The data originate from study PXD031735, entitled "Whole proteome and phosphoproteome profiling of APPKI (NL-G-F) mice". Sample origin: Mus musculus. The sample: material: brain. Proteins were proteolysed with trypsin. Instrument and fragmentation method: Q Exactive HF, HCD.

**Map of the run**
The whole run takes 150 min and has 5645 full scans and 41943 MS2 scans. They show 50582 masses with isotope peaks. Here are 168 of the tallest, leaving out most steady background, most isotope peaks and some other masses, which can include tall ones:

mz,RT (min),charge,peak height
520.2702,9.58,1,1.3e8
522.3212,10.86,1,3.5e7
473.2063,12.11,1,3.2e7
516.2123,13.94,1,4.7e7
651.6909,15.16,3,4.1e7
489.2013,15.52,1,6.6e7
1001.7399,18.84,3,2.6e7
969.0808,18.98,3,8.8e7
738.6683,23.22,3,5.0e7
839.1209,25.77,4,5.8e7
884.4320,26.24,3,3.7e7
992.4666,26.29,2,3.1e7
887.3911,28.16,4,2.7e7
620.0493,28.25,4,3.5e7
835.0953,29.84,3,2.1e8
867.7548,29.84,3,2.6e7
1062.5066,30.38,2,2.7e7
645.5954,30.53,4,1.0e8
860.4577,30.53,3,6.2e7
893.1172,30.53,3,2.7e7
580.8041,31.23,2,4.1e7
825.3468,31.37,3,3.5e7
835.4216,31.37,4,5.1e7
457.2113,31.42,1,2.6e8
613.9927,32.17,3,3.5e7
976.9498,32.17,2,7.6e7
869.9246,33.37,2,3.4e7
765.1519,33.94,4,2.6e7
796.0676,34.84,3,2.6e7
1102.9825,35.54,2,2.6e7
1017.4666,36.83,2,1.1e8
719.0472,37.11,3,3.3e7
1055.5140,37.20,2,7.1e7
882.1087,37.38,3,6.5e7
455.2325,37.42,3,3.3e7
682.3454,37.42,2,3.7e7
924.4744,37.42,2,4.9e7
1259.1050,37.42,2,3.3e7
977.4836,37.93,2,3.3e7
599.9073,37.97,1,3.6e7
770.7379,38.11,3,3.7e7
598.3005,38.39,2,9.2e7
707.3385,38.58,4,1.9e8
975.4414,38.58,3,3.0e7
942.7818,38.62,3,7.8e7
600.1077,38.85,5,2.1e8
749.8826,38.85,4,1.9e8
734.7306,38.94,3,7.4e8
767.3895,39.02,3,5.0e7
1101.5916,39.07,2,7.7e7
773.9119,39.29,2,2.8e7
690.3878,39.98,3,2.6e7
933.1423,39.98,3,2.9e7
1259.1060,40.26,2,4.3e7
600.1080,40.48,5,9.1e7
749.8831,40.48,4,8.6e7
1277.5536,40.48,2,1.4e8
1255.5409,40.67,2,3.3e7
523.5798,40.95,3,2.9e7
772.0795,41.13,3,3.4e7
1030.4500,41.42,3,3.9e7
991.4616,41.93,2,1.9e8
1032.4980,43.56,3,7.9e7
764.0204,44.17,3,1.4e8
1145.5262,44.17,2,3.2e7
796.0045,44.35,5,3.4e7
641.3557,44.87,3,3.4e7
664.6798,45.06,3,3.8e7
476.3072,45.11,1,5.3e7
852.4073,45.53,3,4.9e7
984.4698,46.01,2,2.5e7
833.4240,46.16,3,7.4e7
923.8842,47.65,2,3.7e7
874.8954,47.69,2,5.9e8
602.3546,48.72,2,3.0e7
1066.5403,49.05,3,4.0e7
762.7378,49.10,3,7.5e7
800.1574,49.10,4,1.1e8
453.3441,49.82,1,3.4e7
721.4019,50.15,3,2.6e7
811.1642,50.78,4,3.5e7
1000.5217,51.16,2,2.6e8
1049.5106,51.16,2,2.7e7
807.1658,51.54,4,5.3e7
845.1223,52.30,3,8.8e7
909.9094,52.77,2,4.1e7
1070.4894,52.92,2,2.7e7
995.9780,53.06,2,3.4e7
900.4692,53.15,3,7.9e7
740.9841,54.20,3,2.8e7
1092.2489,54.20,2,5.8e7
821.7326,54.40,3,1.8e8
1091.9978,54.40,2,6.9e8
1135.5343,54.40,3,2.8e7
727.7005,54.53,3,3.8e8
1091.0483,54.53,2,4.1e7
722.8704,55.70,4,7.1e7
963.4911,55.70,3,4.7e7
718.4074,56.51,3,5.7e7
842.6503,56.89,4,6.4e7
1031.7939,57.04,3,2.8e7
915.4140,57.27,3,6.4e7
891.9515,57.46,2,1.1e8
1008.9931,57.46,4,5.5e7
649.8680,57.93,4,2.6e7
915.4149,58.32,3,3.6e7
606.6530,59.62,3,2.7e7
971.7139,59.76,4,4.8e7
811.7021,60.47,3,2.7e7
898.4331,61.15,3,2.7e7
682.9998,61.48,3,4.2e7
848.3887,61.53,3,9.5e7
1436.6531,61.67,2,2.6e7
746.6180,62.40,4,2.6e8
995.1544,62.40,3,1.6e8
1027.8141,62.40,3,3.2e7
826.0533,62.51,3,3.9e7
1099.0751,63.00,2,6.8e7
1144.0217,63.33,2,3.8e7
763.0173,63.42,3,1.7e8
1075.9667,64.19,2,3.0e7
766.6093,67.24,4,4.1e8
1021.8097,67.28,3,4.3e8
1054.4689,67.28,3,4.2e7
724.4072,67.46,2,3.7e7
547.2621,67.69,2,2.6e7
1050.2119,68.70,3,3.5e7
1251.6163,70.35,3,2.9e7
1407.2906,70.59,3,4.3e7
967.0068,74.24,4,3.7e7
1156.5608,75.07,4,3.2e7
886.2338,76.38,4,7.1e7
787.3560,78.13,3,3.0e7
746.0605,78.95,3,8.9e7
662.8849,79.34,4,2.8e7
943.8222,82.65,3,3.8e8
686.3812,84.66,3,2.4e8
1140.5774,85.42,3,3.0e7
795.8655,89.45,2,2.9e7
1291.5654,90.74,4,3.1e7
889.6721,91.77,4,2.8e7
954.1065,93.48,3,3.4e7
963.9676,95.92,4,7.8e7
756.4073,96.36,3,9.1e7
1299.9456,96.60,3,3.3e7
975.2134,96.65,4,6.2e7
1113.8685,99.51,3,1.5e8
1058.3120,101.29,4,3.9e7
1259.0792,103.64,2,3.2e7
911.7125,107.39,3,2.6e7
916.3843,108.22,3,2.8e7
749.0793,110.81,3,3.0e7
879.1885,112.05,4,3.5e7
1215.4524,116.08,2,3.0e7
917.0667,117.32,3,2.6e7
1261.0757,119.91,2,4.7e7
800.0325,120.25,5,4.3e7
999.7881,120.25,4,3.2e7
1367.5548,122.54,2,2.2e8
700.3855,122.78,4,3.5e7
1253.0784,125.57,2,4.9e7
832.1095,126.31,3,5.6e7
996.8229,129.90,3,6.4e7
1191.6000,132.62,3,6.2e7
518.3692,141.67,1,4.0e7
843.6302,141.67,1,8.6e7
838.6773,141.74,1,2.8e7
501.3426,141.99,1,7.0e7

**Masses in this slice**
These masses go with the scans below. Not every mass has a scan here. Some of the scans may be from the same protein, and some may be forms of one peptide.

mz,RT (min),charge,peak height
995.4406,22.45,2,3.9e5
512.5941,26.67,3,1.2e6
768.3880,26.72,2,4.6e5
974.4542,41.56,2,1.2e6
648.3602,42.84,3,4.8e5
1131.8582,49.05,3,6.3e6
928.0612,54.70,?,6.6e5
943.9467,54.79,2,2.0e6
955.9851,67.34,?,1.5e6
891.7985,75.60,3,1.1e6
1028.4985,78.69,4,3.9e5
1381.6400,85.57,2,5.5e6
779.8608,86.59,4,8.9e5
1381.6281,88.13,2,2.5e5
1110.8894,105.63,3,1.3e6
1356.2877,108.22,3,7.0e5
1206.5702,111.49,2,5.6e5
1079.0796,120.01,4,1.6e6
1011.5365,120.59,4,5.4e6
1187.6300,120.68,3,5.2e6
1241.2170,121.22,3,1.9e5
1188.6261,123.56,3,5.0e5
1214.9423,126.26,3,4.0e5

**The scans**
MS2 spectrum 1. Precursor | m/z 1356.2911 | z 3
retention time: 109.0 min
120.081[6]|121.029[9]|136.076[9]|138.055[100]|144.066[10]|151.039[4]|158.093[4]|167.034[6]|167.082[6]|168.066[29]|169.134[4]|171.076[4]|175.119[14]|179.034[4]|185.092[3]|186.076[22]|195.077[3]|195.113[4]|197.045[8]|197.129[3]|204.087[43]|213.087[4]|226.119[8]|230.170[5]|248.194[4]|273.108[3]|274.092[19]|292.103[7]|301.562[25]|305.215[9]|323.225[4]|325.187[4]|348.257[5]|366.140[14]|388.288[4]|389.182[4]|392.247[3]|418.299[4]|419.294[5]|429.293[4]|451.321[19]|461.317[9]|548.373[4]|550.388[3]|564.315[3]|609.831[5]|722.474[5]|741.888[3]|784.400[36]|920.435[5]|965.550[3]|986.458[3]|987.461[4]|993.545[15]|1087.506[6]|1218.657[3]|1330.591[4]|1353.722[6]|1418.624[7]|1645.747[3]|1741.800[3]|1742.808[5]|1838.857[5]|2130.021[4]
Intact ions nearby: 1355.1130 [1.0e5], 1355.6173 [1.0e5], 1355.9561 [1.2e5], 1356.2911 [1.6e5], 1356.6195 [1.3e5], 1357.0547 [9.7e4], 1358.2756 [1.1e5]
Identified fragments: none
Best match: none found

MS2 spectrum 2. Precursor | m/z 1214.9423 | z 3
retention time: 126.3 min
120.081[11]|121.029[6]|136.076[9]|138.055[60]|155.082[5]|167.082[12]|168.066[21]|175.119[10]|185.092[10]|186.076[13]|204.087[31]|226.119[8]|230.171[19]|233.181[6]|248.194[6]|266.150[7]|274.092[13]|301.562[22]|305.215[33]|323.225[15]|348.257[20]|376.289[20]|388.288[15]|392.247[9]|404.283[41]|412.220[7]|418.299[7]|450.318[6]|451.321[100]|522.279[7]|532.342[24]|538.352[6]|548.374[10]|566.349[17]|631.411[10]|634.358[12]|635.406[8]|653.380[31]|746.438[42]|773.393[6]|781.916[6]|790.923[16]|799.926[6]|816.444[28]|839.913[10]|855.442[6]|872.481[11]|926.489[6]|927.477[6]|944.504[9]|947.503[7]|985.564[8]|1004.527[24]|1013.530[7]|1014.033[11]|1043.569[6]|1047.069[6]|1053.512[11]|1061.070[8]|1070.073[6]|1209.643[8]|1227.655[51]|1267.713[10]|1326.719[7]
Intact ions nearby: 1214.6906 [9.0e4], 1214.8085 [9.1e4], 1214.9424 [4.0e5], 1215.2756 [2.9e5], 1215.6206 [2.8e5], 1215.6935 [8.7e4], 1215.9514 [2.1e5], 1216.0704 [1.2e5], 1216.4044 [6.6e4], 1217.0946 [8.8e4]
Identified fragments: y1 at 451.32, y2 at 566.35, y3 at 653.38, y4 at 816.44, y5 at 944.50, y6 at 1043.57, y8 at 1227.66, y9 at 1326.72, b1 at 404.28, b2 at 532.34, b3 at 631.41, b4 at 746.44, y5-18 at 926.49, y5-17 at 927.48, y8-18 at 1209.64, b6-98 at 872.48, b7-98 at 985.56, b13-98^2 at 839.91, b17-98^2 at 1053.51, a1 at 376.29, internal PS-18 at 167.08, internal PS at 185.09, internal PSVQ at 412.22, imm(Y) at 136.08, cleaved tag at 305.22
Best match: [+304.2071]-VQVDGS[+79.9663]IGRS[+79.9663]PTDEIANLVPSVQYSDK[+304.2071]
Reliability: fair
Close rivals: [+304.2071]-VQVDGSIGRS[+79.9663]PT[+79.9663]DEIANLVPSVQYSDK[+304.2071] (speculative); [+304.2071]-VQVDGS[+79.9663]IGRSPT[+79.9663]DEIANLVPSVQYSDK[+304.2071] (speculative)
Positional isomers that this scan does not fully resolve.
From: Adenylate cyclase type 9 (Adcy9, P51830)

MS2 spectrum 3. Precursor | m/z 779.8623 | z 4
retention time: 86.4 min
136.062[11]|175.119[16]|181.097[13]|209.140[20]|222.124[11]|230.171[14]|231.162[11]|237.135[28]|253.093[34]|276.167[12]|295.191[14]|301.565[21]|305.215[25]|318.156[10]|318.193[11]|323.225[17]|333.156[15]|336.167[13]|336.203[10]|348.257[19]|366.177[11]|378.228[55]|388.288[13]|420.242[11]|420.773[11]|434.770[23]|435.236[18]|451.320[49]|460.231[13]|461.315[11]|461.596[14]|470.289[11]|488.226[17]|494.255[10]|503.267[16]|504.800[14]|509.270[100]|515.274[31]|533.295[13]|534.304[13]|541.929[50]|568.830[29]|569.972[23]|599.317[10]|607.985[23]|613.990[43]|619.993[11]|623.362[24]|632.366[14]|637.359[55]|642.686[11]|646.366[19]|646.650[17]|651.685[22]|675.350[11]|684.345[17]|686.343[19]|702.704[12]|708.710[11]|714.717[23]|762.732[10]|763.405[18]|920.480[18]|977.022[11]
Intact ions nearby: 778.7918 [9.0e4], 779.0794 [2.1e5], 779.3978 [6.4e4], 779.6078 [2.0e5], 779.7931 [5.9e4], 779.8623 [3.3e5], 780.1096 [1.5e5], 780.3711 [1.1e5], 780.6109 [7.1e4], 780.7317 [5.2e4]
Identified fragments: none
Best match: unknown

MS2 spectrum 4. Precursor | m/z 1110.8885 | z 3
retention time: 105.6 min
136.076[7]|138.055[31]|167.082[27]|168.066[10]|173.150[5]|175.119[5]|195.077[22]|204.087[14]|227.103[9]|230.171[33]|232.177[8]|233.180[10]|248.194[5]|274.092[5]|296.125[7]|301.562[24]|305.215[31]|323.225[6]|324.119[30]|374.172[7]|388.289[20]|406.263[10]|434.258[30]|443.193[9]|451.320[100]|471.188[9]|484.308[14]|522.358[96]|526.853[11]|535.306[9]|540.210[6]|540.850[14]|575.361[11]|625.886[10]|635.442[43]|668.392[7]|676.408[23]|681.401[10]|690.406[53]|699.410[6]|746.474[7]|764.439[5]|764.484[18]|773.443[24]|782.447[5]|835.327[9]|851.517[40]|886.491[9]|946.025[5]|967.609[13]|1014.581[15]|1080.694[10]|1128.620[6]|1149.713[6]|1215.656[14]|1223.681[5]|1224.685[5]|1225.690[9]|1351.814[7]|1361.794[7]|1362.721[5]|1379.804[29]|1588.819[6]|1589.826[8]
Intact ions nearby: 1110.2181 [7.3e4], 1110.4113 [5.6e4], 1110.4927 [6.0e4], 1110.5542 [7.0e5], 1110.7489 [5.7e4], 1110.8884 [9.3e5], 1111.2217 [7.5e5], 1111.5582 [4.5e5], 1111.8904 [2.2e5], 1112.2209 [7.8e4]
Identified fragments: y1 at 451.32, y2 at 522.36, y3 at 635.44, y4 at 764.48, y5 at 851.52, y6 at 1014.58, y7 at 1128.62, y8 at 1215.66, y9 at 1362.72, y11 at 1588.82, b1 at 434.26, b2 at 535.31, b3 at 967.61, b3^2 at 484.31, b4 at 1080.69, b4^2 at 540.85, y4-18 at 746.47, b5-98 at 1149.71, b5-98^2 at 575.36, b6-98^2 at 625.89, b7-98 at 1379.80, b7-98^2 at 690.41, a1 at 406.26, internal EP at 227.10, internal PEF at 374.17, imm(Y) at 136.08, cleaved tag at 305.22, y11 M+1 at 1589.83
Best match: [+304.2071]-ETK[+304.2071]LS[+79.9663]TEPS[+79.9663]PEFSNYSEIAK[+304.2071] isolated at M+1
Reliability: good
Close rivals: [+304.2071]-ETK[+304.2071]LST[+79.9663]EPS[+79.9663]PEFSNYSEIAK[+304.2071] isolated at M+1 (speculative)
Positional isomers that this scan does not fully resolve.
From: Reticulon-4 (Rtn4, Q99P72)

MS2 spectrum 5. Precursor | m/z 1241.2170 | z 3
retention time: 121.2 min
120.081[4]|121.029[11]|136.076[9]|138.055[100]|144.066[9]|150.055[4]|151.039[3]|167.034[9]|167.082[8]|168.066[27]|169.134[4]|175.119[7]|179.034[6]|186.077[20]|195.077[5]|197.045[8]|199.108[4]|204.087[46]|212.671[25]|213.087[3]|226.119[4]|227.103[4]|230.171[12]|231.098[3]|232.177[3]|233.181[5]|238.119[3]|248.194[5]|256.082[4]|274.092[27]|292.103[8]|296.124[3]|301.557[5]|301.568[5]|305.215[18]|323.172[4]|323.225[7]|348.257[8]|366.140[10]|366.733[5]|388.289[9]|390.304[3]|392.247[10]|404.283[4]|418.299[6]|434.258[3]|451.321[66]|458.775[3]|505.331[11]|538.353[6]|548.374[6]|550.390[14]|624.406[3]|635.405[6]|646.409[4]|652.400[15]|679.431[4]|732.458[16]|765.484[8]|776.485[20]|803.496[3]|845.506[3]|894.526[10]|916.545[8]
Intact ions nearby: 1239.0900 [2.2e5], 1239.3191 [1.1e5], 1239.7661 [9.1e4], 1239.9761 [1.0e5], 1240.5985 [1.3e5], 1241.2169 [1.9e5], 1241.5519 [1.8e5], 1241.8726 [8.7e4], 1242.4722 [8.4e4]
Identified fragments: y1 at 451.32, y2 at 550.39, y3 at 679.43, y4 at 776.49, b1 at 392.25, b2 at 505.33, b3 at 652.40, b4 at 765.48, b5 at 894.53, y5-98 at 845.51, y6-98 at 916.55, y6-98^2 at 458.78, a3 at 624.41, imm(F) at 120.08, imm(Y) at 136.08, cleaved tag at 305.22
Best match: [+304.2071]-SLFLEQS[+79.9663]SAGQYTNSDEEDGYAS[+79.9663]PEVK[+304.2071] isolated at M+2
Reliability: speculative
Close rivals: [+304.2071]-SLFLEQSS[+79.9663]AGQYTNSDEEDGYAS[+79.9663]PEVK[+304.2071] isolated at M+2 (speculative); [+304.2071]-SLFLEQSSAGQYTNS[+79.9663]DEEDGYAS[+79.9663]PEVK[+304.2071] isolated at M+2 (speculative); [+304.2071]-SLFLEQSSAGQYTNSDEEDGY[+79.9663]AS[+79.9663]PEVK[+304.2071] isolated at M+2 (speculative)
Positional isomers that this scan does not fully resolve.
From: RIMS-binding protein 2 (Rimbp2, Q80U40), if the peptide is right

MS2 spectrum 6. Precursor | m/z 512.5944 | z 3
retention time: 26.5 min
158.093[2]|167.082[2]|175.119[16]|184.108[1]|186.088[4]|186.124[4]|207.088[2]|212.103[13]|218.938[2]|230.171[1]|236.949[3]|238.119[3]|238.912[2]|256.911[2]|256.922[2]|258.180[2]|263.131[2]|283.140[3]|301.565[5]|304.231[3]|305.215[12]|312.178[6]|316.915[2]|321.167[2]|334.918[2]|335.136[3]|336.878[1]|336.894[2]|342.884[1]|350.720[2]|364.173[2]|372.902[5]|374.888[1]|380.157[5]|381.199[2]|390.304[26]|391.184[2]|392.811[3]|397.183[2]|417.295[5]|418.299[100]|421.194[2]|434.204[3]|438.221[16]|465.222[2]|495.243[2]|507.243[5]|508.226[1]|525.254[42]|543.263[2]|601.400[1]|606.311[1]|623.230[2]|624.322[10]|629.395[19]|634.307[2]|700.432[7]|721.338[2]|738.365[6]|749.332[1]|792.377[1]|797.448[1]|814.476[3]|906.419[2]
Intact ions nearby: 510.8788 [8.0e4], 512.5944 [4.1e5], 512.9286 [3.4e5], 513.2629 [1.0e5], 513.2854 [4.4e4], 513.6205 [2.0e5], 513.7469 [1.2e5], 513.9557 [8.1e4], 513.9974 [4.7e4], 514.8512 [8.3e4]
Identified fragments: y1 at 175.12, y2 at 312.18, y5 at 623.23, b1 at 418.30, b3 at 629.40, b4 at 700.43, b5 at 814.48, y1-17 at 158.09, y3-98 at 381.20, y4-98 at 438.22, y5-98 at 525.25, y5-98^2 at 263.13, y6-98 at 624.32, y7-98 at 738.37, b5-17 at 797.45, a1 at 390.30, a3 at 601.40, internal PN-28 at 184.11, internal NA at 186.09, internal PN at 212.10, internal PNA at 283.14, internal PNAN at 397.18, cleaved tag at 305.22
Best match: [+304.2071]-IPNANVSGS[+79.9663]HR
Reliability: good
From: A-type voltage-gated potassium channel KCND2 (Kcnd2, Q9Z0V2)

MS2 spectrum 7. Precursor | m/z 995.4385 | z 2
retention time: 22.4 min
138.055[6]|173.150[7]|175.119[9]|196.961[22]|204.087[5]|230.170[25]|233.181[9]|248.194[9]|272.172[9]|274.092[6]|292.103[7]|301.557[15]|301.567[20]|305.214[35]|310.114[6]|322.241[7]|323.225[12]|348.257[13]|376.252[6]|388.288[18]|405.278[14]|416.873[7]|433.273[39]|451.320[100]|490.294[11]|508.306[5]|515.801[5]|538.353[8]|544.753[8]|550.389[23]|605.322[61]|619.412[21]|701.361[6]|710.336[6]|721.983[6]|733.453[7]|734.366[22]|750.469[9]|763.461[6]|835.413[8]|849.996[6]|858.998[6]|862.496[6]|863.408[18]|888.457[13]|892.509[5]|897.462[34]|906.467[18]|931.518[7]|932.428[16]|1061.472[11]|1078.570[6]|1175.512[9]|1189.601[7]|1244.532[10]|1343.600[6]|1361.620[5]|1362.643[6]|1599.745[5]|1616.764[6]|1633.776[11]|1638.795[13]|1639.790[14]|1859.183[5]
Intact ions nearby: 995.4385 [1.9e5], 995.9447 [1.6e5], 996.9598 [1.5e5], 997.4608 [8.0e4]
Identified fragments: y1 at 451.32, y2 at 550.39, b1 at 433.27, b2 at 490.29, b3 at 605.32, b4 at 734.37, b5 at 863.41, y3-98 at 619.41, y4-98 at 733.45, y5-98 at 862.50, b6-98 at 932.43, b7-98 at 1061.47, b8-98 at 1175.51, a1 at 405.28, a5 at 835.41, cleaved tag at 305.21
Best match: [+304.2071]-QGDEES[+79.9663]ENS[+79.9663]VK[+304.2071]
Reliability: firm
From: Adenylate cyclase type 9 (Adcy9, P51830)

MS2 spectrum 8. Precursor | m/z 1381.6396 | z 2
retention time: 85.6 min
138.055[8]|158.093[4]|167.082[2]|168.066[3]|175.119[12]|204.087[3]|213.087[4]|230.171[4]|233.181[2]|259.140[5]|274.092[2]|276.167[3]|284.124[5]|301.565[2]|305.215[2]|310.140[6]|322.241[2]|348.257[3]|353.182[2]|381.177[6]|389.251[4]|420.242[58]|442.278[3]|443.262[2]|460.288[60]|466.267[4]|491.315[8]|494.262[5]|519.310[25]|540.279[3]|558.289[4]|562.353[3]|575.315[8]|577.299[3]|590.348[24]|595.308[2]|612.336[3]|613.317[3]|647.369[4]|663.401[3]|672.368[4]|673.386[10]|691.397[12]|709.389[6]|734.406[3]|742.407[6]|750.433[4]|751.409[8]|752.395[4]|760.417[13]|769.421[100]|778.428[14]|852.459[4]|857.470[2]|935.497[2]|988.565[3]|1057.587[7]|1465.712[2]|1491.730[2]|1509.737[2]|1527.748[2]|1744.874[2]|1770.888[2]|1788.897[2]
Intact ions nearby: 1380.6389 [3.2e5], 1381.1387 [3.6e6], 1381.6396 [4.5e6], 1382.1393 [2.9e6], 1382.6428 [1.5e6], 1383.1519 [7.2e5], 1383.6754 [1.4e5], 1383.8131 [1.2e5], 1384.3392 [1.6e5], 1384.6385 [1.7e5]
Identified fragments: y1 at 175.12, y2 at 276.17, y3 at 389.25, y4 at 460.29, y5 at 575.32, y6 at 672.37, y7 at 769.42, b1 at 420.24, b2 at 519.31, b3 at 590.35, b4 at 691.40, b5 at 778.43, b7 at 988.57, y1-17 at 158.09, y2-17 at 259.14, y4-18 at 442.28, y4-17 at 443.26, y5-17 at 558.29, y7-18 at 751.41, y7-17 at 752.40, y8-98 at 852.46, b4-18 at 673.39, b5-18 at 760.42, b6-18 at 857.47, b8-98 at 1057.59, a2 at 491.32, a3 at 562.35, a4 at 663.40, a5 at 750.43, internal PD at 213.09, internal PDA at 284.12, internal PPD at 310.14, internal PPDA at 381.18, internal PPDAL at 494.26, internal PPDALT at 595.31, cleaved tag at 305.22
Best match: [+304.2071]-DVATSPIS[+79.9663]PTENNTT[+79.9663]PPDALTR isolated at M+1
Reliability: good
Close rivals: [+304.2071]-DVATSPISPT[+79.9663]ENNTT[+79.9663]PPDALTR isolated at M+1 (speculative)
Positional isomers that this scan does not fully resolve.
From: Serine/threonine-protein kinase PAK 1 (Pak1, O88643)

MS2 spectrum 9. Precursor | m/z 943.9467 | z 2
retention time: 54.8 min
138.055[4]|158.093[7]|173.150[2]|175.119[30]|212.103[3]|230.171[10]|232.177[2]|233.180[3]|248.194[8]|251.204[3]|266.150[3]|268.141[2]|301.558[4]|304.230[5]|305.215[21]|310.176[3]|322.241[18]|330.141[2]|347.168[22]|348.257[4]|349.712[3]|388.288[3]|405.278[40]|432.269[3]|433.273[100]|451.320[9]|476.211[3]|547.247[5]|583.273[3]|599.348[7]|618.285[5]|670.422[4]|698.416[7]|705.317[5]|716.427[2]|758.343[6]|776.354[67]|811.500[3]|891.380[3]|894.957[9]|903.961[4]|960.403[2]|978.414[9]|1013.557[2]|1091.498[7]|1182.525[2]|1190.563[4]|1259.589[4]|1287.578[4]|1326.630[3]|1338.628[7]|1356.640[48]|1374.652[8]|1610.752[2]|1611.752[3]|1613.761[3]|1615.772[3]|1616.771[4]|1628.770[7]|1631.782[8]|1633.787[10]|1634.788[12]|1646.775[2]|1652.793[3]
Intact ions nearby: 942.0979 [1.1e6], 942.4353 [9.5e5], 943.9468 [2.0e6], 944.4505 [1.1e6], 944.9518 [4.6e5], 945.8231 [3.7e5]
Identified fragments: y1 at 175.12, y3 at 347.17, y4 at 476.21, y5 at 547.25, y6 at 618.29, y7 at 705.32, y8 at 776.35, y9 at 891.38, y10 at 978.41, y11 at 1091.50, y12 at 1190.56, b1 at 433.27, y1-17 at 158.09, y3-17 at 330.14, y8-18 at 758.34, y10-18 at 960.40, y13-98 at 1259.59, y14-98 at 1356.64, b3-98 at 599.35, b4-98 at 698.42, b5-98 at 811.50, b7-98 at 1013.56, a1 at 405.28, precursor-98^2 at 894.96, cleaved tag at 305.22
Best match: [+304.2071]-QPS[+79.9663]VISDASAAEGDR
Reliability: firm
From: Kazrin (Kazn, Q69ZS8)

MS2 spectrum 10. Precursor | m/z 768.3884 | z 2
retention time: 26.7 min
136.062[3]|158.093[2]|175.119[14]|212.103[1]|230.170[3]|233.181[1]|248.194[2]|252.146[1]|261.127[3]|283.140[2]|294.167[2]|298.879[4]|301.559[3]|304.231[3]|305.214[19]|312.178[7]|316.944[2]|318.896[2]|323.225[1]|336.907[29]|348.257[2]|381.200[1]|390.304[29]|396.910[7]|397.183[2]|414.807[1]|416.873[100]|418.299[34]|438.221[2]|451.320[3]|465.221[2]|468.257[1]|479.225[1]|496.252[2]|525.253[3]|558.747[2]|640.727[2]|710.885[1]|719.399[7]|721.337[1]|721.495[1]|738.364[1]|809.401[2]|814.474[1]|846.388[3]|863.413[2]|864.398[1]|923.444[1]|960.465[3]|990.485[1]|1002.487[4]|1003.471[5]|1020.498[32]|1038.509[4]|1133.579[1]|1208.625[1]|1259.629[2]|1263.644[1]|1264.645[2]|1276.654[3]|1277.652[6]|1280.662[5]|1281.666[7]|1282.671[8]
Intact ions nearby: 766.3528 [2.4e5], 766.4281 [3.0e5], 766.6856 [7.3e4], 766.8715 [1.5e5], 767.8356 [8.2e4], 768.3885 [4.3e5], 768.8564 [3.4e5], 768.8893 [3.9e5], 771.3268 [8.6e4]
The same neutral mass as scan 6, at another charge and at about the same time. The peaks in common include scan 6's b1, b5, y1 and y2.
Identified fragments: y1 at 175.12, y2 at 312.18, b1 at 418.30, b5 at 814.47, y1-17 at 158.09, y2-18 at 294.17, y3-98 at 381.20, y4-98 at 438.22, y5-98 at 525.25, y7-98 at 738.36, y8-98 at 809.40, y9-98 at 923.44, y10-98 at 1020.50, a1 at 390.30, precursor-98^2 at 719.40, internal PNA at 283.14, internal PNAN at 397.18, internal PNANV at 496.25, cleaved tag at 305.21
Best match: [+304.2071]-IPNANVSGS[+79.9663]HR
Reliability: good
From: A-type voltage-gated potassium channel KCND2 (Kcnd2, Q9Z0V2)

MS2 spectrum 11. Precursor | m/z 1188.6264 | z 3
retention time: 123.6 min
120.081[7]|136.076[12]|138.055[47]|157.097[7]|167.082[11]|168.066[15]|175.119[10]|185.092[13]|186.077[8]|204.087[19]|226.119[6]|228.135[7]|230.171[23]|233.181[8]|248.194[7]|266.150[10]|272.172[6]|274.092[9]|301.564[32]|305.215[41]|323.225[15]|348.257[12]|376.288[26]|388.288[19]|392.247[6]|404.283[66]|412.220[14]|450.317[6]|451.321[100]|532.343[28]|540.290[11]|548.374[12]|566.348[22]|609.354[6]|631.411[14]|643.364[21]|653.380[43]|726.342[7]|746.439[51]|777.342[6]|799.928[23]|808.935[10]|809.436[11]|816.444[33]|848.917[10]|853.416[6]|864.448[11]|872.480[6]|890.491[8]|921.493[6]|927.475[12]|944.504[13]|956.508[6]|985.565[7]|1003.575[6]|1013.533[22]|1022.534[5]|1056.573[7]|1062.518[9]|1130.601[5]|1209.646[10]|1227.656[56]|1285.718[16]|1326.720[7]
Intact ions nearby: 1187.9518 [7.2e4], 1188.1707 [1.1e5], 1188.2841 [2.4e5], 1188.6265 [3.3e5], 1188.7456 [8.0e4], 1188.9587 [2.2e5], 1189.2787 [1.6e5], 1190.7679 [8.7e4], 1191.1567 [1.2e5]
Identified fragments: y1 at 451.32, y2 at 566.35, y3 at 653.38, y4 at 816.44, y5 at 944.50, y7 at 1130.60, y8 at 1227.66, y9 at 1326.72, b1 at 404.28, b2 at 532.34, b3 at 631.41, b4 at 746.44, b6 at 890.49, b7 at 1003.58, b13^2 at 848.92, b17^2 at 1062.52, y5-17 at 927.48, y8-18 at 1209.65, b6-18 at 872.48, b7-18 at 985.57, b10-98 at 1285.72, b10-98^2 at 643.36, b13-98^2 at 799.93, b14-98^2 at 864.45, b16-98^2 at 956.51, b17-98^2 at 1013.53, a1 at 376.29, internal PS-28 at 157.10, internal PS-18 at 167.08, internal PS at 185.09, internal QV at 228.14, internal PSVQ at 412.22, imm(Y) at 136.08, cleaved tag at 305.22
Best match: [+304.2071]-VQVDGSIGRS[+79.9663]PTDEIANLVPSVQYSDK[+304.2071] isolated at M+1
Reliability: good
From: Adenylate cyclase type 9 (Adcy9, P51830)

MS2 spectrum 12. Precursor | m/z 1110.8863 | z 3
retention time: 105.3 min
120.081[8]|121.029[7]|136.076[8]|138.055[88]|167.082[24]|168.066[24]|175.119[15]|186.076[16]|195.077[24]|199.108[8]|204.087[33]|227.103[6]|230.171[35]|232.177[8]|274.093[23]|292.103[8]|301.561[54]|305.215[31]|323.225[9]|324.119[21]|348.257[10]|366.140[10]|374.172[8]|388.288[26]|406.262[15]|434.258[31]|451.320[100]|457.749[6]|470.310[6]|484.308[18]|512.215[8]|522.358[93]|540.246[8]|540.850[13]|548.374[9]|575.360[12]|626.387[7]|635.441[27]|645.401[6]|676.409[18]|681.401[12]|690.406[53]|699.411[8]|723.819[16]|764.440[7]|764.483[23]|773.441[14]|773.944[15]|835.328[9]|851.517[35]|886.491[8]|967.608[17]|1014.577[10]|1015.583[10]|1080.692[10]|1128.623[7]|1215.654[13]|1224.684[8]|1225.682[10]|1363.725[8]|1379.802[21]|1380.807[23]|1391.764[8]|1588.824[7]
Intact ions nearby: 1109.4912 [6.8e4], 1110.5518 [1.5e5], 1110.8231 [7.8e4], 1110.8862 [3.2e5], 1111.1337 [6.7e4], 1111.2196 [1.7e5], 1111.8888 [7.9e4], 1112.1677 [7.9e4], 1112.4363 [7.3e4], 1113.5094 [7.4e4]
Identified fragments: y1 at 451.32, y2 at 522.36, y3 at 635.44, y4 at 764.48, y5 at 851.52, y6 at 1014.58, y7 at 1128.62, y8 at 1215.65, y11 at 1588.82, b1 at 434.26, b3 at 967.61, b3^2 at 484.31, b4 at 1080.69, b4^2 at 540.85, b5-98^2 at 575.36, b7-98 at 1379.80, b7-98^2 at 690.41, a1 at 406.26, internal EP-28 at 199.11, internal EP at 227.10, internal PEF at 374.17, internal FSNY at 512.22, imm(F) at 120.08, imm(Y) at 136.08, cleaved tag at 305.22, y6 M+1 at 1015.58, b7-98 M+1 at 1380.81
Best match: [+304.2071]-ETK[+304.2071]LS[+79.9663]TEPS[+79.9663]PEFSNYSEIAK[+304.2071] isolated at M+1
Reliability: good
Close rivals: [+304.2071]-ETK[+304.2071]LST[+79.9663]EPS[+79.9663]PEFSNYSEIAK[+304.2071] isolated at M+1 (speculative)
Positional isomers that this scan does not fully resolve.
From: Reticulon-4 (Rtn4, Q99P72)

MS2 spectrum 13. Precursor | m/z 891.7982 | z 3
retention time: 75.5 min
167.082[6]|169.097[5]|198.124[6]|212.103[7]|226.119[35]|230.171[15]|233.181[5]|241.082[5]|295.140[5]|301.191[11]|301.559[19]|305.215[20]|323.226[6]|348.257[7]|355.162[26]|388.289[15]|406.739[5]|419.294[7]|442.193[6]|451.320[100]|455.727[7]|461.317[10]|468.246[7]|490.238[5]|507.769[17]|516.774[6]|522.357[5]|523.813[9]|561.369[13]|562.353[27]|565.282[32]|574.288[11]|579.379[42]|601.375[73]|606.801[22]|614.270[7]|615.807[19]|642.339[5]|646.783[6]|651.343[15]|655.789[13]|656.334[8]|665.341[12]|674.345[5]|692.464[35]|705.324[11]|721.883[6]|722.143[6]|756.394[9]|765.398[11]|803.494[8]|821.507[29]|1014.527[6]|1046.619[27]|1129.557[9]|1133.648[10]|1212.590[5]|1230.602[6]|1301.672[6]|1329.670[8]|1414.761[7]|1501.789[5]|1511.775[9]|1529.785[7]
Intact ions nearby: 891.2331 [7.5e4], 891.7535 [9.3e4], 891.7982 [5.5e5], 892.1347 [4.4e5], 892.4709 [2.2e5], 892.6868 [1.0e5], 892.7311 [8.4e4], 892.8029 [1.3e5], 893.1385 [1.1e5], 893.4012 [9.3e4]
Identified fragments: y1 at 451.32, y2 at 579.38, y3 at 692.46, y4 at 821.51, y6 at 1046.62, y6^2 at 523.81, y7 at 1133.65, b1 at 461.32, b5^2 at 455.73, b8^2 at 614.27, y2-18 at 561.37, y2-17 at 562.35, y4-18 at 803.49, b3-98 at 601.38, b3-98^2 at 301.19, b5-98^2 at 406.74, b6-18^2 at 490.24, b7-98 at 1014.53, b7-98^2 at 507.77, b8-98 at 1129.56, b8-98^2 at 565.28, b9-98 at 1230.60, b9-98^2 at 615.81, b9-18^2 at 655.79, b10-98 at 1329.67, b10-98^2 at 665.34, b10-18^2 at 705.32, b11-98^2 at 721.88, b12-98 at 1529.79, b12-98^2 at 765.40, internal PQ-28 at 198.12, internal PN at 212.10, internal PQ at 226.12, internal PQE at 355.16, internal SPQE at 442.19, internal PQEL at 468.25, cleaved tag at 305.22
Best match: [+304.2071]-RAS[+79.9663]PNSDDTVLSPQELQK[+304.2071]
Reliability: firm
From: Armadillo repeat-containing X-linked protein 3 (Armcx3, Q8BHS6)

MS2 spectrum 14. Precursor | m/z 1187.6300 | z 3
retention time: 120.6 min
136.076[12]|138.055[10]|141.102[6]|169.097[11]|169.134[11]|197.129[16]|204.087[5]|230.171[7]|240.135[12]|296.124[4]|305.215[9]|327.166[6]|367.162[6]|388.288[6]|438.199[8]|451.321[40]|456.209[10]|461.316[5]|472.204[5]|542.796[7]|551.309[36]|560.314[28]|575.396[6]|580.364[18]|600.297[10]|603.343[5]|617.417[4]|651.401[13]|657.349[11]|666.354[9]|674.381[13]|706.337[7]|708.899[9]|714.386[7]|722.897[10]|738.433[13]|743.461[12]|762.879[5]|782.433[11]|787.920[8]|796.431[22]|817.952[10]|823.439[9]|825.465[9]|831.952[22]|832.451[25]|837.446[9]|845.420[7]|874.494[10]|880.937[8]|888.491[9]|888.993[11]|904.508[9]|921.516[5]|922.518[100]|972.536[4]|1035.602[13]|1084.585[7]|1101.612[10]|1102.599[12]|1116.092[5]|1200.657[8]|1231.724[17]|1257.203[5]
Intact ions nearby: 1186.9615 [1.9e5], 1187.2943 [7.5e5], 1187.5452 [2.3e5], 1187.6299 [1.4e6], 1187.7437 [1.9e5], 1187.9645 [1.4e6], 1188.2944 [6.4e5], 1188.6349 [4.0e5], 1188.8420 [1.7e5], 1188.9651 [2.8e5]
Identified fragments: y1 at 451.32, y2 at 580.36, y3 at 651.40, y4 at 738.43, y5 at 825.47, y6 at 922.52, y7 at 1035.60, y9 at 1231.72, b1 at 461.32, b2 at 617.42, b8^2 at 600.30, b12^2 at 845.42, b13^2 at 880.94, y6-18 at 904.51, b4-98 at 743.46, b8-98 at 1101.61, b8-98^2 at 551.31, b10-98^2 at 666.35, b10-18^2 at 706.34, b11-98^2 at 722.90, b11-18^2 at 762.88, b12-98^2 at 796.43, b13-98^2 at 831.95, b14-98^2 at 888.49, b16-98^2 at 972.54, b19-98^2 at 1116.09, internal PA-28 at 141.10, internal PA at 169.10, internal PV-28 at 169.13, internal PV at 197.13, internal PAA at 240.14, internal PAAS at 327.17, internal PAASE at 456.21, internal PSSAE at 472.20, cleaved tag at 305.22, b13-98^2 M+1 at 832.45, b14-98^2 M+1 at 888.99
Best match: [+304.2071]-RRGS[+79.9663]GSVDETLFALPAASEPVIPSSAEK[+304.2071] isolated at M+1
Reliability: tentative
Close rivals: [+304.2071]-RRGSGS[+79.9663]VDETLFALPAASEPVIPSSAEK[+304.2071] isolated at M+1 (speculative); [+304.2071]-RRGSGSVDET[+79.9663]LFALPAASEPVIPSSAEK[+304.2071] isolated at M+1 (speculative)
Positional isomers that this scan does not fully resolve.
From: Reticulon-4 (Rtn4, Q99P72)

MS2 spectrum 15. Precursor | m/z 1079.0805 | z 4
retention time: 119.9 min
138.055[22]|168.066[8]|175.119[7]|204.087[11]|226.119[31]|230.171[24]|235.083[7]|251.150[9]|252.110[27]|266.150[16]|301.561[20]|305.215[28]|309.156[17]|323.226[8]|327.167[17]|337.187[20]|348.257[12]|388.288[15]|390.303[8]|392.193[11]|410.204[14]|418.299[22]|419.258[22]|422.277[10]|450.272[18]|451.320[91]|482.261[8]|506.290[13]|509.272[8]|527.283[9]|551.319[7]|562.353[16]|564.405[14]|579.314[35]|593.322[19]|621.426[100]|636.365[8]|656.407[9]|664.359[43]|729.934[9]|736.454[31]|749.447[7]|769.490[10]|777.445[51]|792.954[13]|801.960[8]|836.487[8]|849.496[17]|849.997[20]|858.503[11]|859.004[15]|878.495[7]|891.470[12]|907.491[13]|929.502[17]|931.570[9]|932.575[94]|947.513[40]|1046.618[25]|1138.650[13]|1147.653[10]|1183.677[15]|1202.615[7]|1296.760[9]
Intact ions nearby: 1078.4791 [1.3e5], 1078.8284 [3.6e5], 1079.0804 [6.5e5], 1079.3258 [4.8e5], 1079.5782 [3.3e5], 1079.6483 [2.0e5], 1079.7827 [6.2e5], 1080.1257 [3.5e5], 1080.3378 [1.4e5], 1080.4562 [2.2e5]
Identified fragments: none
Best match: unidentified

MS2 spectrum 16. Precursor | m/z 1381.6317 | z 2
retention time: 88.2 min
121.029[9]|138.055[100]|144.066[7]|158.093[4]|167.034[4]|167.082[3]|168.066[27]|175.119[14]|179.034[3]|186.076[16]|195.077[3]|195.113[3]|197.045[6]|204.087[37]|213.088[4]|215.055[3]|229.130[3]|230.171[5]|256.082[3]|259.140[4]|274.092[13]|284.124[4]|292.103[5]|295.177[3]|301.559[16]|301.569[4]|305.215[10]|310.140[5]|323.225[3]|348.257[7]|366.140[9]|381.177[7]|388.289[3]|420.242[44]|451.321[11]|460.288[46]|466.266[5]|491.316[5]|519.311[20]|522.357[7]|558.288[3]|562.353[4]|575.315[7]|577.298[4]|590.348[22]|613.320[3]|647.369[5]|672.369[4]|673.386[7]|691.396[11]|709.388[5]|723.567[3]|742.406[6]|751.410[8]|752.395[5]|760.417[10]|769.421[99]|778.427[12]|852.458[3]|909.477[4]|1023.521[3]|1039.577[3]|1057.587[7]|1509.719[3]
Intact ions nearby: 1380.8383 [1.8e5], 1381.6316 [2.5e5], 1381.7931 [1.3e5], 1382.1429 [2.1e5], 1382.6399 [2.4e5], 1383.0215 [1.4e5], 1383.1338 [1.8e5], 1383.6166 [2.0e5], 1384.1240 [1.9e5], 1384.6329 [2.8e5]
Identified fragments: y1 at 175.12, y4 at 460.29, y5 at 575.32, y6 at 672.37, y7 at 769.42, b1 at 420.24, b2 at 519.31, b3 at 590.35, b4 at 691.40, b5 at 778.43, y1-17 at 158.09, y2-17 at 259.14, y5-17 at 558.29, y7-18 at 751.41, y7-17 at 752.40, y8-18 at 852.46, y14-98 at 1509.72, b4-18 at 673.39, b5-18 at 760.42, b8-98 at 1057.59, a2 at 491.32, a3 at 562.35, internal PP at 195.11, internal PD at 213.09, internal PDA at 284.12, internal PPD at 310.14, internal PPDA at 381.18, cleaved tag at 305.22
Best match: [+304.2071]-DVATSPIS[+79.9663]PTENN[+0.9840]T[+79.9663]TPPDALTR
Reliability: speculative
Close rivals: [+304.2071]-DVATSPIS[+79.9663]PTEN[+0.9840]NT[+79.9663]TPPDALTR (speculative); [+304.2071]-DVATSPIS[+79.9663]PTENNTT[+79.9663]PPDALTR isolated at M+1 (speculative)
From: Serine/threonine-protein kinase PAK 1 (Pak1, O88643)

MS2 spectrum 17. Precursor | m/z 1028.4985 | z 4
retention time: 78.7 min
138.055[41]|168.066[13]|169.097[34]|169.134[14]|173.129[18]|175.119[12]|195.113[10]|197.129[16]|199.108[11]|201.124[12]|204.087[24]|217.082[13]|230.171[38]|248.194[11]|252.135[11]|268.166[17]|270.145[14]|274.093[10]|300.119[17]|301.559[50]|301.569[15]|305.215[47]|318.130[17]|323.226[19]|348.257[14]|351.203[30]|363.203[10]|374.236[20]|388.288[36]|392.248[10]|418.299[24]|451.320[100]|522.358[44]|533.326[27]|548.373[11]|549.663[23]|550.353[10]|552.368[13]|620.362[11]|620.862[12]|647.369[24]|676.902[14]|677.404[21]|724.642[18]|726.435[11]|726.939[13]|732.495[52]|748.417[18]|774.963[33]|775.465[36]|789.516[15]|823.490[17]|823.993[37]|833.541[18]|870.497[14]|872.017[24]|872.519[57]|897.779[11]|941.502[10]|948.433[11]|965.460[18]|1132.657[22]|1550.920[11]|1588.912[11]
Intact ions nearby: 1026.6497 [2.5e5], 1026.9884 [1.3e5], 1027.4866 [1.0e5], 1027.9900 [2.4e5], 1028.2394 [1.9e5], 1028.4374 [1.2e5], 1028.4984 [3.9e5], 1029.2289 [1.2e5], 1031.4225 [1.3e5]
Identified fragments: y1 at 451.32, y2 at 552.37, y8^2 at 620.36, y9^2 at 676.90, y10^2 at 726.44, y11^2 at 774.96, y12^2 at 823.49, y13^2 at 872.02, cleaved tag at 305.22, y8^2 M+1 at 620.86, y9^2 M+1 at 677.40, y10^2 M+1 at 726.94, y11^2 M+1 at 775.47
Best match: [+304.2071]-T[+79.9663]PAVPPVSEDDEDDDDDATPPPVIAPRPEHTK[+304.2071]
Reliability: tentative
Close rivals: [+304.2071]-TPAVPPVS[+79.9663]EDDEDDDDDATPPPVIAPRPEHTK[+304.2071] (speculative); [+304.2071]-TPAVPPVSEDDEDDDDDAT[+79.9663]PPPVIAPRPEHTK[+304.2071] (speculative)
Positional isomers that this scan does not fully resolve.
From: Serine/threonine-protein kinase PAK 1 (Pak1, O88643)

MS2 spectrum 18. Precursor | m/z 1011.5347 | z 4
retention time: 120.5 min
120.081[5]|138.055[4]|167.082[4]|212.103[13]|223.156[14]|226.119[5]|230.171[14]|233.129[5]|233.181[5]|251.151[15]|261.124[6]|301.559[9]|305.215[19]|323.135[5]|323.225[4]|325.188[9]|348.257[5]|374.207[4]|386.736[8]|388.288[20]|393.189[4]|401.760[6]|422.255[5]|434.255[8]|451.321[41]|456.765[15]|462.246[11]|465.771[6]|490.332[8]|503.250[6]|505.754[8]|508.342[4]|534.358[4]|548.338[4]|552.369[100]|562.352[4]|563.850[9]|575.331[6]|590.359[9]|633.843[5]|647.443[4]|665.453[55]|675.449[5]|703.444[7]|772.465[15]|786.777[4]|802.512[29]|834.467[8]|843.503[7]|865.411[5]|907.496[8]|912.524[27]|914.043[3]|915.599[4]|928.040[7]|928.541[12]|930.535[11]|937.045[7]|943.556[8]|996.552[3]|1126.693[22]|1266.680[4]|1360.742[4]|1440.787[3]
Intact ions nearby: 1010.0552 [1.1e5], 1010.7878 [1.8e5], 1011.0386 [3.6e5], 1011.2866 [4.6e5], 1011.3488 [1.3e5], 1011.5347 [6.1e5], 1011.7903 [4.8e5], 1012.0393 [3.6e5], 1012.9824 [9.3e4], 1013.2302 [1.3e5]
Identified fragments: y1 at 451.32, y2 at 552.37, y3 at 665.45, y4 at 802.51, y4^2 at 401.76, y5 at 915.60, y7 at 1126.69, y7^2 at 563.85, b1 at 434.26, b2 at 590.36, b3 at 703.44, y2-18 at 534.36, y3-18 at 647.44, b4-98 at 772.47, b4-98^2 at 386.74, b5-98 at 843.50, b5-98^2 at 422.26, b6-98 at 930.54, b6-98^2 at 465.77, b6-18^2 at 505.75, b11-98 at 1440.79, b12-98^2 at 937.05, a3 at 675.45, internal PN at 212.10, internal LH-28 at 223.16, internal PQ at 226.12, internal PY-28 at 233.13, internal LH at 251.15, internal PY at 261.12, internal PNL at 325.19, internal PYL at 374.21, internal PNLH at 462.25, internal GK[+304.2071] at 490.33, internal PYLE at 503.25, internal PNLHI at 575.33, internal PQEVGK[+304.2071] at 943.56, imm(F) at 120.08, cleaved tag at 305.22
Best match: [+304.2071]-ERLS[+79.9663]ASPQEVGK[+304.2071]PYLES[+79.9663]FQPNLHITK[+304.2071] isolated at M+2
Reliability: fair
Close rivals: [+304.2071]-ERLS[+79.9663]ASPQEVGK[+304.2071]PY[+79.9663]LESFQPNLHITK[+304.2071] isolated at M+2 (speculative)
Positional isomers that this scan does not fully resolve.
From: Reticulon-4 (Rtn4, Q99P72)

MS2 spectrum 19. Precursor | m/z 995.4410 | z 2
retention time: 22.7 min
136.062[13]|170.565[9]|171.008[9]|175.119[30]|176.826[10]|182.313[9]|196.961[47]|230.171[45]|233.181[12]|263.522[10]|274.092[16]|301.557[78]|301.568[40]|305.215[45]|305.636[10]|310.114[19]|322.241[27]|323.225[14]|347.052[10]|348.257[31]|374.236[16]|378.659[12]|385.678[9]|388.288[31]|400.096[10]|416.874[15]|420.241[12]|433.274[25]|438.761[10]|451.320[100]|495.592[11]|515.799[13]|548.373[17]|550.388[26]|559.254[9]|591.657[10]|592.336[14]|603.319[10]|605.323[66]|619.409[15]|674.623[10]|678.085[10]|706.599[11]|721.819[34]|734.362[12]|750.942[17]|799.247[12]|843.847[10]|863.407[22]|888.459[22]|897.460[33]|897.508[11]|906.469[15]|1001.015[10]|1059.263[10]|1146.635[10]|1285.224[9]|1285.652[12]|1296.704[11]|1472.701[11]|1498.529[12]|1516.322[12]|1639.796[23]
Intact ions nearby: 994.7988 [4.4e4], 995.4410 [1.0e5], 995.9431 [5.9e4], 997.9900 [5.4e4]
Same precursor as scan 7 and at about the same time. Recurring here: that scan's b1, b3, b4, b5, y1 and y2.
Identified fragments: y1 at 451.32, y2 at 550.39, b1 at 433.27, b3 at 605.32, b4 at 734.36, b5 at 863.41, y3-98 at 619.41, cleaved tag at 305.22
Best match: [+304.2071]-QGDEES[+79.9663]ENS[+79.9663]VK[+304.2071]
Reliability: firm
From: Adenylate cyclase type 9 (Adcy9, P51830)

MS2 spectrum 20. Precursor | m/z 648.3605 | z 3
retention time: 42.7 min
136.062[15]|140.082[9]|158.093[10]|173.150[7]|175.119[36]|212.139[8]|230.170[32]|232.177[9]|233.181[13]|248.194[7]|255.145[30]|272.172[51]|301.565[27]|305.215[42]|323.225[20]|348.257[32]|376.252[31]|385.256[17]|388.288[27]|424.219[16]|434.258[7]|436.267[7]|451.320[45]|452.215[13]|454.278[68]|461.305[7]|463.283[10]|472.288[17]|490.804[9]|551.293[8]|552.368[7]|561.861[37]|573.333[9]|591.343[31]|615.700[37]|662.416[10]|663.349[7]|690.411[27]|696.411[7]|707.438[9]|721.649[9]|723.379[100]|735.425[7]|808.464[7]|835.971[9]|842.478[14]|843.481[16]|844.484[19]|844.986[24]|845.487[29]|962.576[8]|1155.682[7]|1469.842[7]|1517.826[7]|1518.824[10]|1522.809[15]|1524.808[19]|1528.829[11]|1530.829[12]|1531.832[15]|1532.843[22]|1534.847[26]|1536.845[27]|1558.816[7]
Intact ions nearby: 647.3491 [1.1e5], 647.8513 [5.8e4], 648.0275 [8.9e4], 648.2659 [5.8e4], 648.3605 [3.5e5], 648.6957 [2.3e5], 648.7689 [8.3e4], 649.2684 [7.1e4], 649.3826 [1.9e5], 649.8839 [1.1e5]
Identified fragments: y1 at 175.12, y2 at 272.17, y3 at 385.26, b1 at 376.25, b2 at 463.28, b3 at 591.34, b4 at 690.41, b5^2 at 561.86, b8^2 at 696.41, b9 at 1558.82, y1-17 at 158.09, y2-17 at 255.15, y4-98 at 454.28, y7-98 at 723.38, y8-98 at 1155.68, y11-98 at 1469.84, y11-98^2 at 735.43, b3-18 at 573.33, a1 at 348.26, a4 at 662.42, a9 at 1530.83, precursor-98^3 at 615.70, cleaved tag at 305.22, a9 M+1 at 1531.83, a9 M+2 at 1532.84
Best match: [+304.2071]-ASQVK[+304.2071]PGDS[+79.9663]LPR
Reliability: firm
From: Alpha-2A adrenergic receptor (Adra2a, Q01338)

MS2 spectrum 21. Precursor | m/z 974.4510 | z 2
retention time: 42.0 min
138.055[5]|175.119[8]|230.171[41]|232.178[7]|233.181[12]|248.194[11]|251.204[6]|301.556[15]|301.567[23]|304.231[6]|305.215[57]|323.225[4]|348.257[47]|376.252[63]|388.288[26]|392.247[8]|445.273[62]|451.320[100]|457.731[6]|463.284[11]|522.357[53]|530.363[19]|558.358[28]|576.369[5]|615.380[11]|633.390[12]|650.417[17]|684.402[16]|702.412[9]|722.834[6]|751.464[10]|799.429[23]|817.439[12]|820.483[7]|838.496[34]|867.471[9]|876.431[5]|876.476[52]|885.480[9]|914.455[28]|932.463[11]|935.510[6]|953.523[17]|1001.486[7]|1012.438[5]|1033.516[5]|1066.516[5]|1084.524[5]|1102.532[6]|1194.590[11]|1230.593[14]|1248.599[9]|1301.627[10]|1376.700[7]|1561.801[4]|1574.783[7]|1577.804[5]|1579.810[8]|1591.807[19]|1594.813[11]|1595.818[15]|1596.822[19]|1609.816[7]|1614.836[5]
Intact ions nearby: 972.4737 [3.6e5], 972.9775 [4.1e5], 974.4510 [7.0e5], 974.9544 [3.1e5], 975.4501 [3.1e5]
Identified fragments: y1 at 451.32, y2 at 522.36, y3 at 650.42, y4 at 751.46, y5 at 838.50, y6 at 953.52, b1 at 376.25, y3-17 at 633.39, y5-18 at 820.48, y6-18 at 935.51, y9-98 at 1194.59, b2-98 at 445.27, b3-98 at 558.36, b4-98 at 615.38, b7-98 at 1012.44, a1 at 348.26, cleaved tag at 305.22
Best match: [+304.2071]-AS[+79.9663]LGS[+79.9663]DDSTQAK[+304.2071]
Reliability: tentative
Close rivals: [+304.2071]-AS[+79.9663]LGSDDS[+79.9663]TQAK[+304.2071] (speculative); [+304.2071]-ASLGS[+79.9663]DDS[+79.9663]TQAK[+304.2071] (speculative)
Positional isomers that this scan does not fully resolve.
From: Adenylate cyclase type 9 (Adcy9, P51830)

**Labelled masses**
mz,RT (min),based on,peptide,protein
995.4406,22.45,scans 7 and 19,[+304.2071]-QGDEES[+79.9663]ENS[+79.9663]VK[+304.2071],Adcy9
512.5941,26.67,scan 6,[+304.2071]-IPNANVSGS[+79.9663]HR,Kcnd2
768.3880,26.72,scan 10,[+304.2071]-IPNANVSGS[+79.9663]HR,Kcnd2
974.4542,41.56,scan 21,[+304.2071]-AS[+79.9663]LGS[+79.9663]DDSTQAK[+304.2071] (site uncertain),Adcy9
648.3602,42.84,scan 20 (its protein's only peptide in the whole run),[+304.2071]-ASQVK[+304.2071]PGDS[+79.9663]LPR,Adra2a (rests on one peptide)
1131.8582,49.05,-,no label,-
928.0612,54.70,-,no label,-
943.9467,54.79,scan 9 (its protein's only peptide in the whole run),[+304.2071]-QPS[+79.9663]VISDASAAEGDR,Kazn (rests on one peptide)
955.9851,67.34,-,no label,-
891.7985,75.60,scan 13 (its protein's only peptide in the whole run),[+304.2071]-RAS[+79.9663]PNSDDTVLSPQELQK[+304.2071],Armcx3 (rests on one peptide)
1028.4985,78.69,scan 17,[+304.2071]-T[+79.9663]PAVPPVSEDDEDDDDDATPPPVIAPRPEHTK[+304.2071] (site uncertain),Pak1
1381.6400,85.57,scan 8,[+304.2071]-DVATSPIS[+79.9663]PTENNTT[+79.9663]PPDALTR isolated at M+1 (site uncertain),Pak1
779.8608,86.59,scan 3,no label,-
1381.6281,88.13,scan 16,[+304.2071]-DVATSPIS[+79.9663]PTENN[+0.9840]T[+79.9663]TPPDALTR (modification uncertain),Pak1
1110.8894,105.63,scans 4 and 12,[+304.2071]-ETK[+304.2071]LS[+79.9663]TEPS[+79.9663]PEFSNYSEIAK[+304.2071] isolated at M+1 (site uncertain),Rtn4
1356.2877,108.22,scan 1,no label,-
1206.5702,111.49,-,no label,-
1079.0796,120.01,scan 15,no label,-
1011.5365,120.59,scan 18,[+304.2071]-ERLS[+79.9663]ASPQEVGK[+304.2071]PYLES[+79.9663]FQPNLHITK[+304.2071] isolated at M+2 (site uncertain),Rtn4
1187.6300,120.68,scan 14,[+304.2071]-RRGS[+79.9663]GSVDETLFALPAASEPVIPSSAEK[+304.2071] isolated at M+1 (site uncertain),Rtn4
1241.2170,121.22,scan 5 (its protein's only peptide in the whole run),[+304.2071]-SLFLEQS[+79.9663]SAGQYTNSDEEDGYAS[+79.9663]PEVK[+304.2071] isolated at M+2 (only a guess),"Rimbp2, if the peptide is right (rests on one peptide)"
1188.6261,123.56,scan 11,[+304.2071]-VQVDGSIGRS[+79.9663]PTDEIANLVPSVQYSDK[+304.2071] isolated at M+1,Adcy9
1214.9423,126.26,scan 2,[+304.2071]-VQVDGS[+79.9663]IGRS[+79.9663]PTDEIANLVPSVQYSDK[+304.2071] (site uncertain),Adcy9

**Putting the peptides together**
- Scans 2, 7, 11, 19 and 21: 3 peptides of Adenylate cyclase type 9 (Adcy9, P51830). These scans cover residues 349-359 and 1264-1302 of its 1353 residues.
- Scans 4, 12, 14 and 18: 3 peptides of Reticulon-4 (Rtn4, Q99P72). These scans cover residues 162-189, 682-701 and 763-788 of its 1162 residues.
- Scans 8, 16 and 17: 2 peptides of Serine/threonine-protein kinase PAK 1 (Pak1, O88643). These scans cover residues 167-198 and 216-237 of its 545 residues.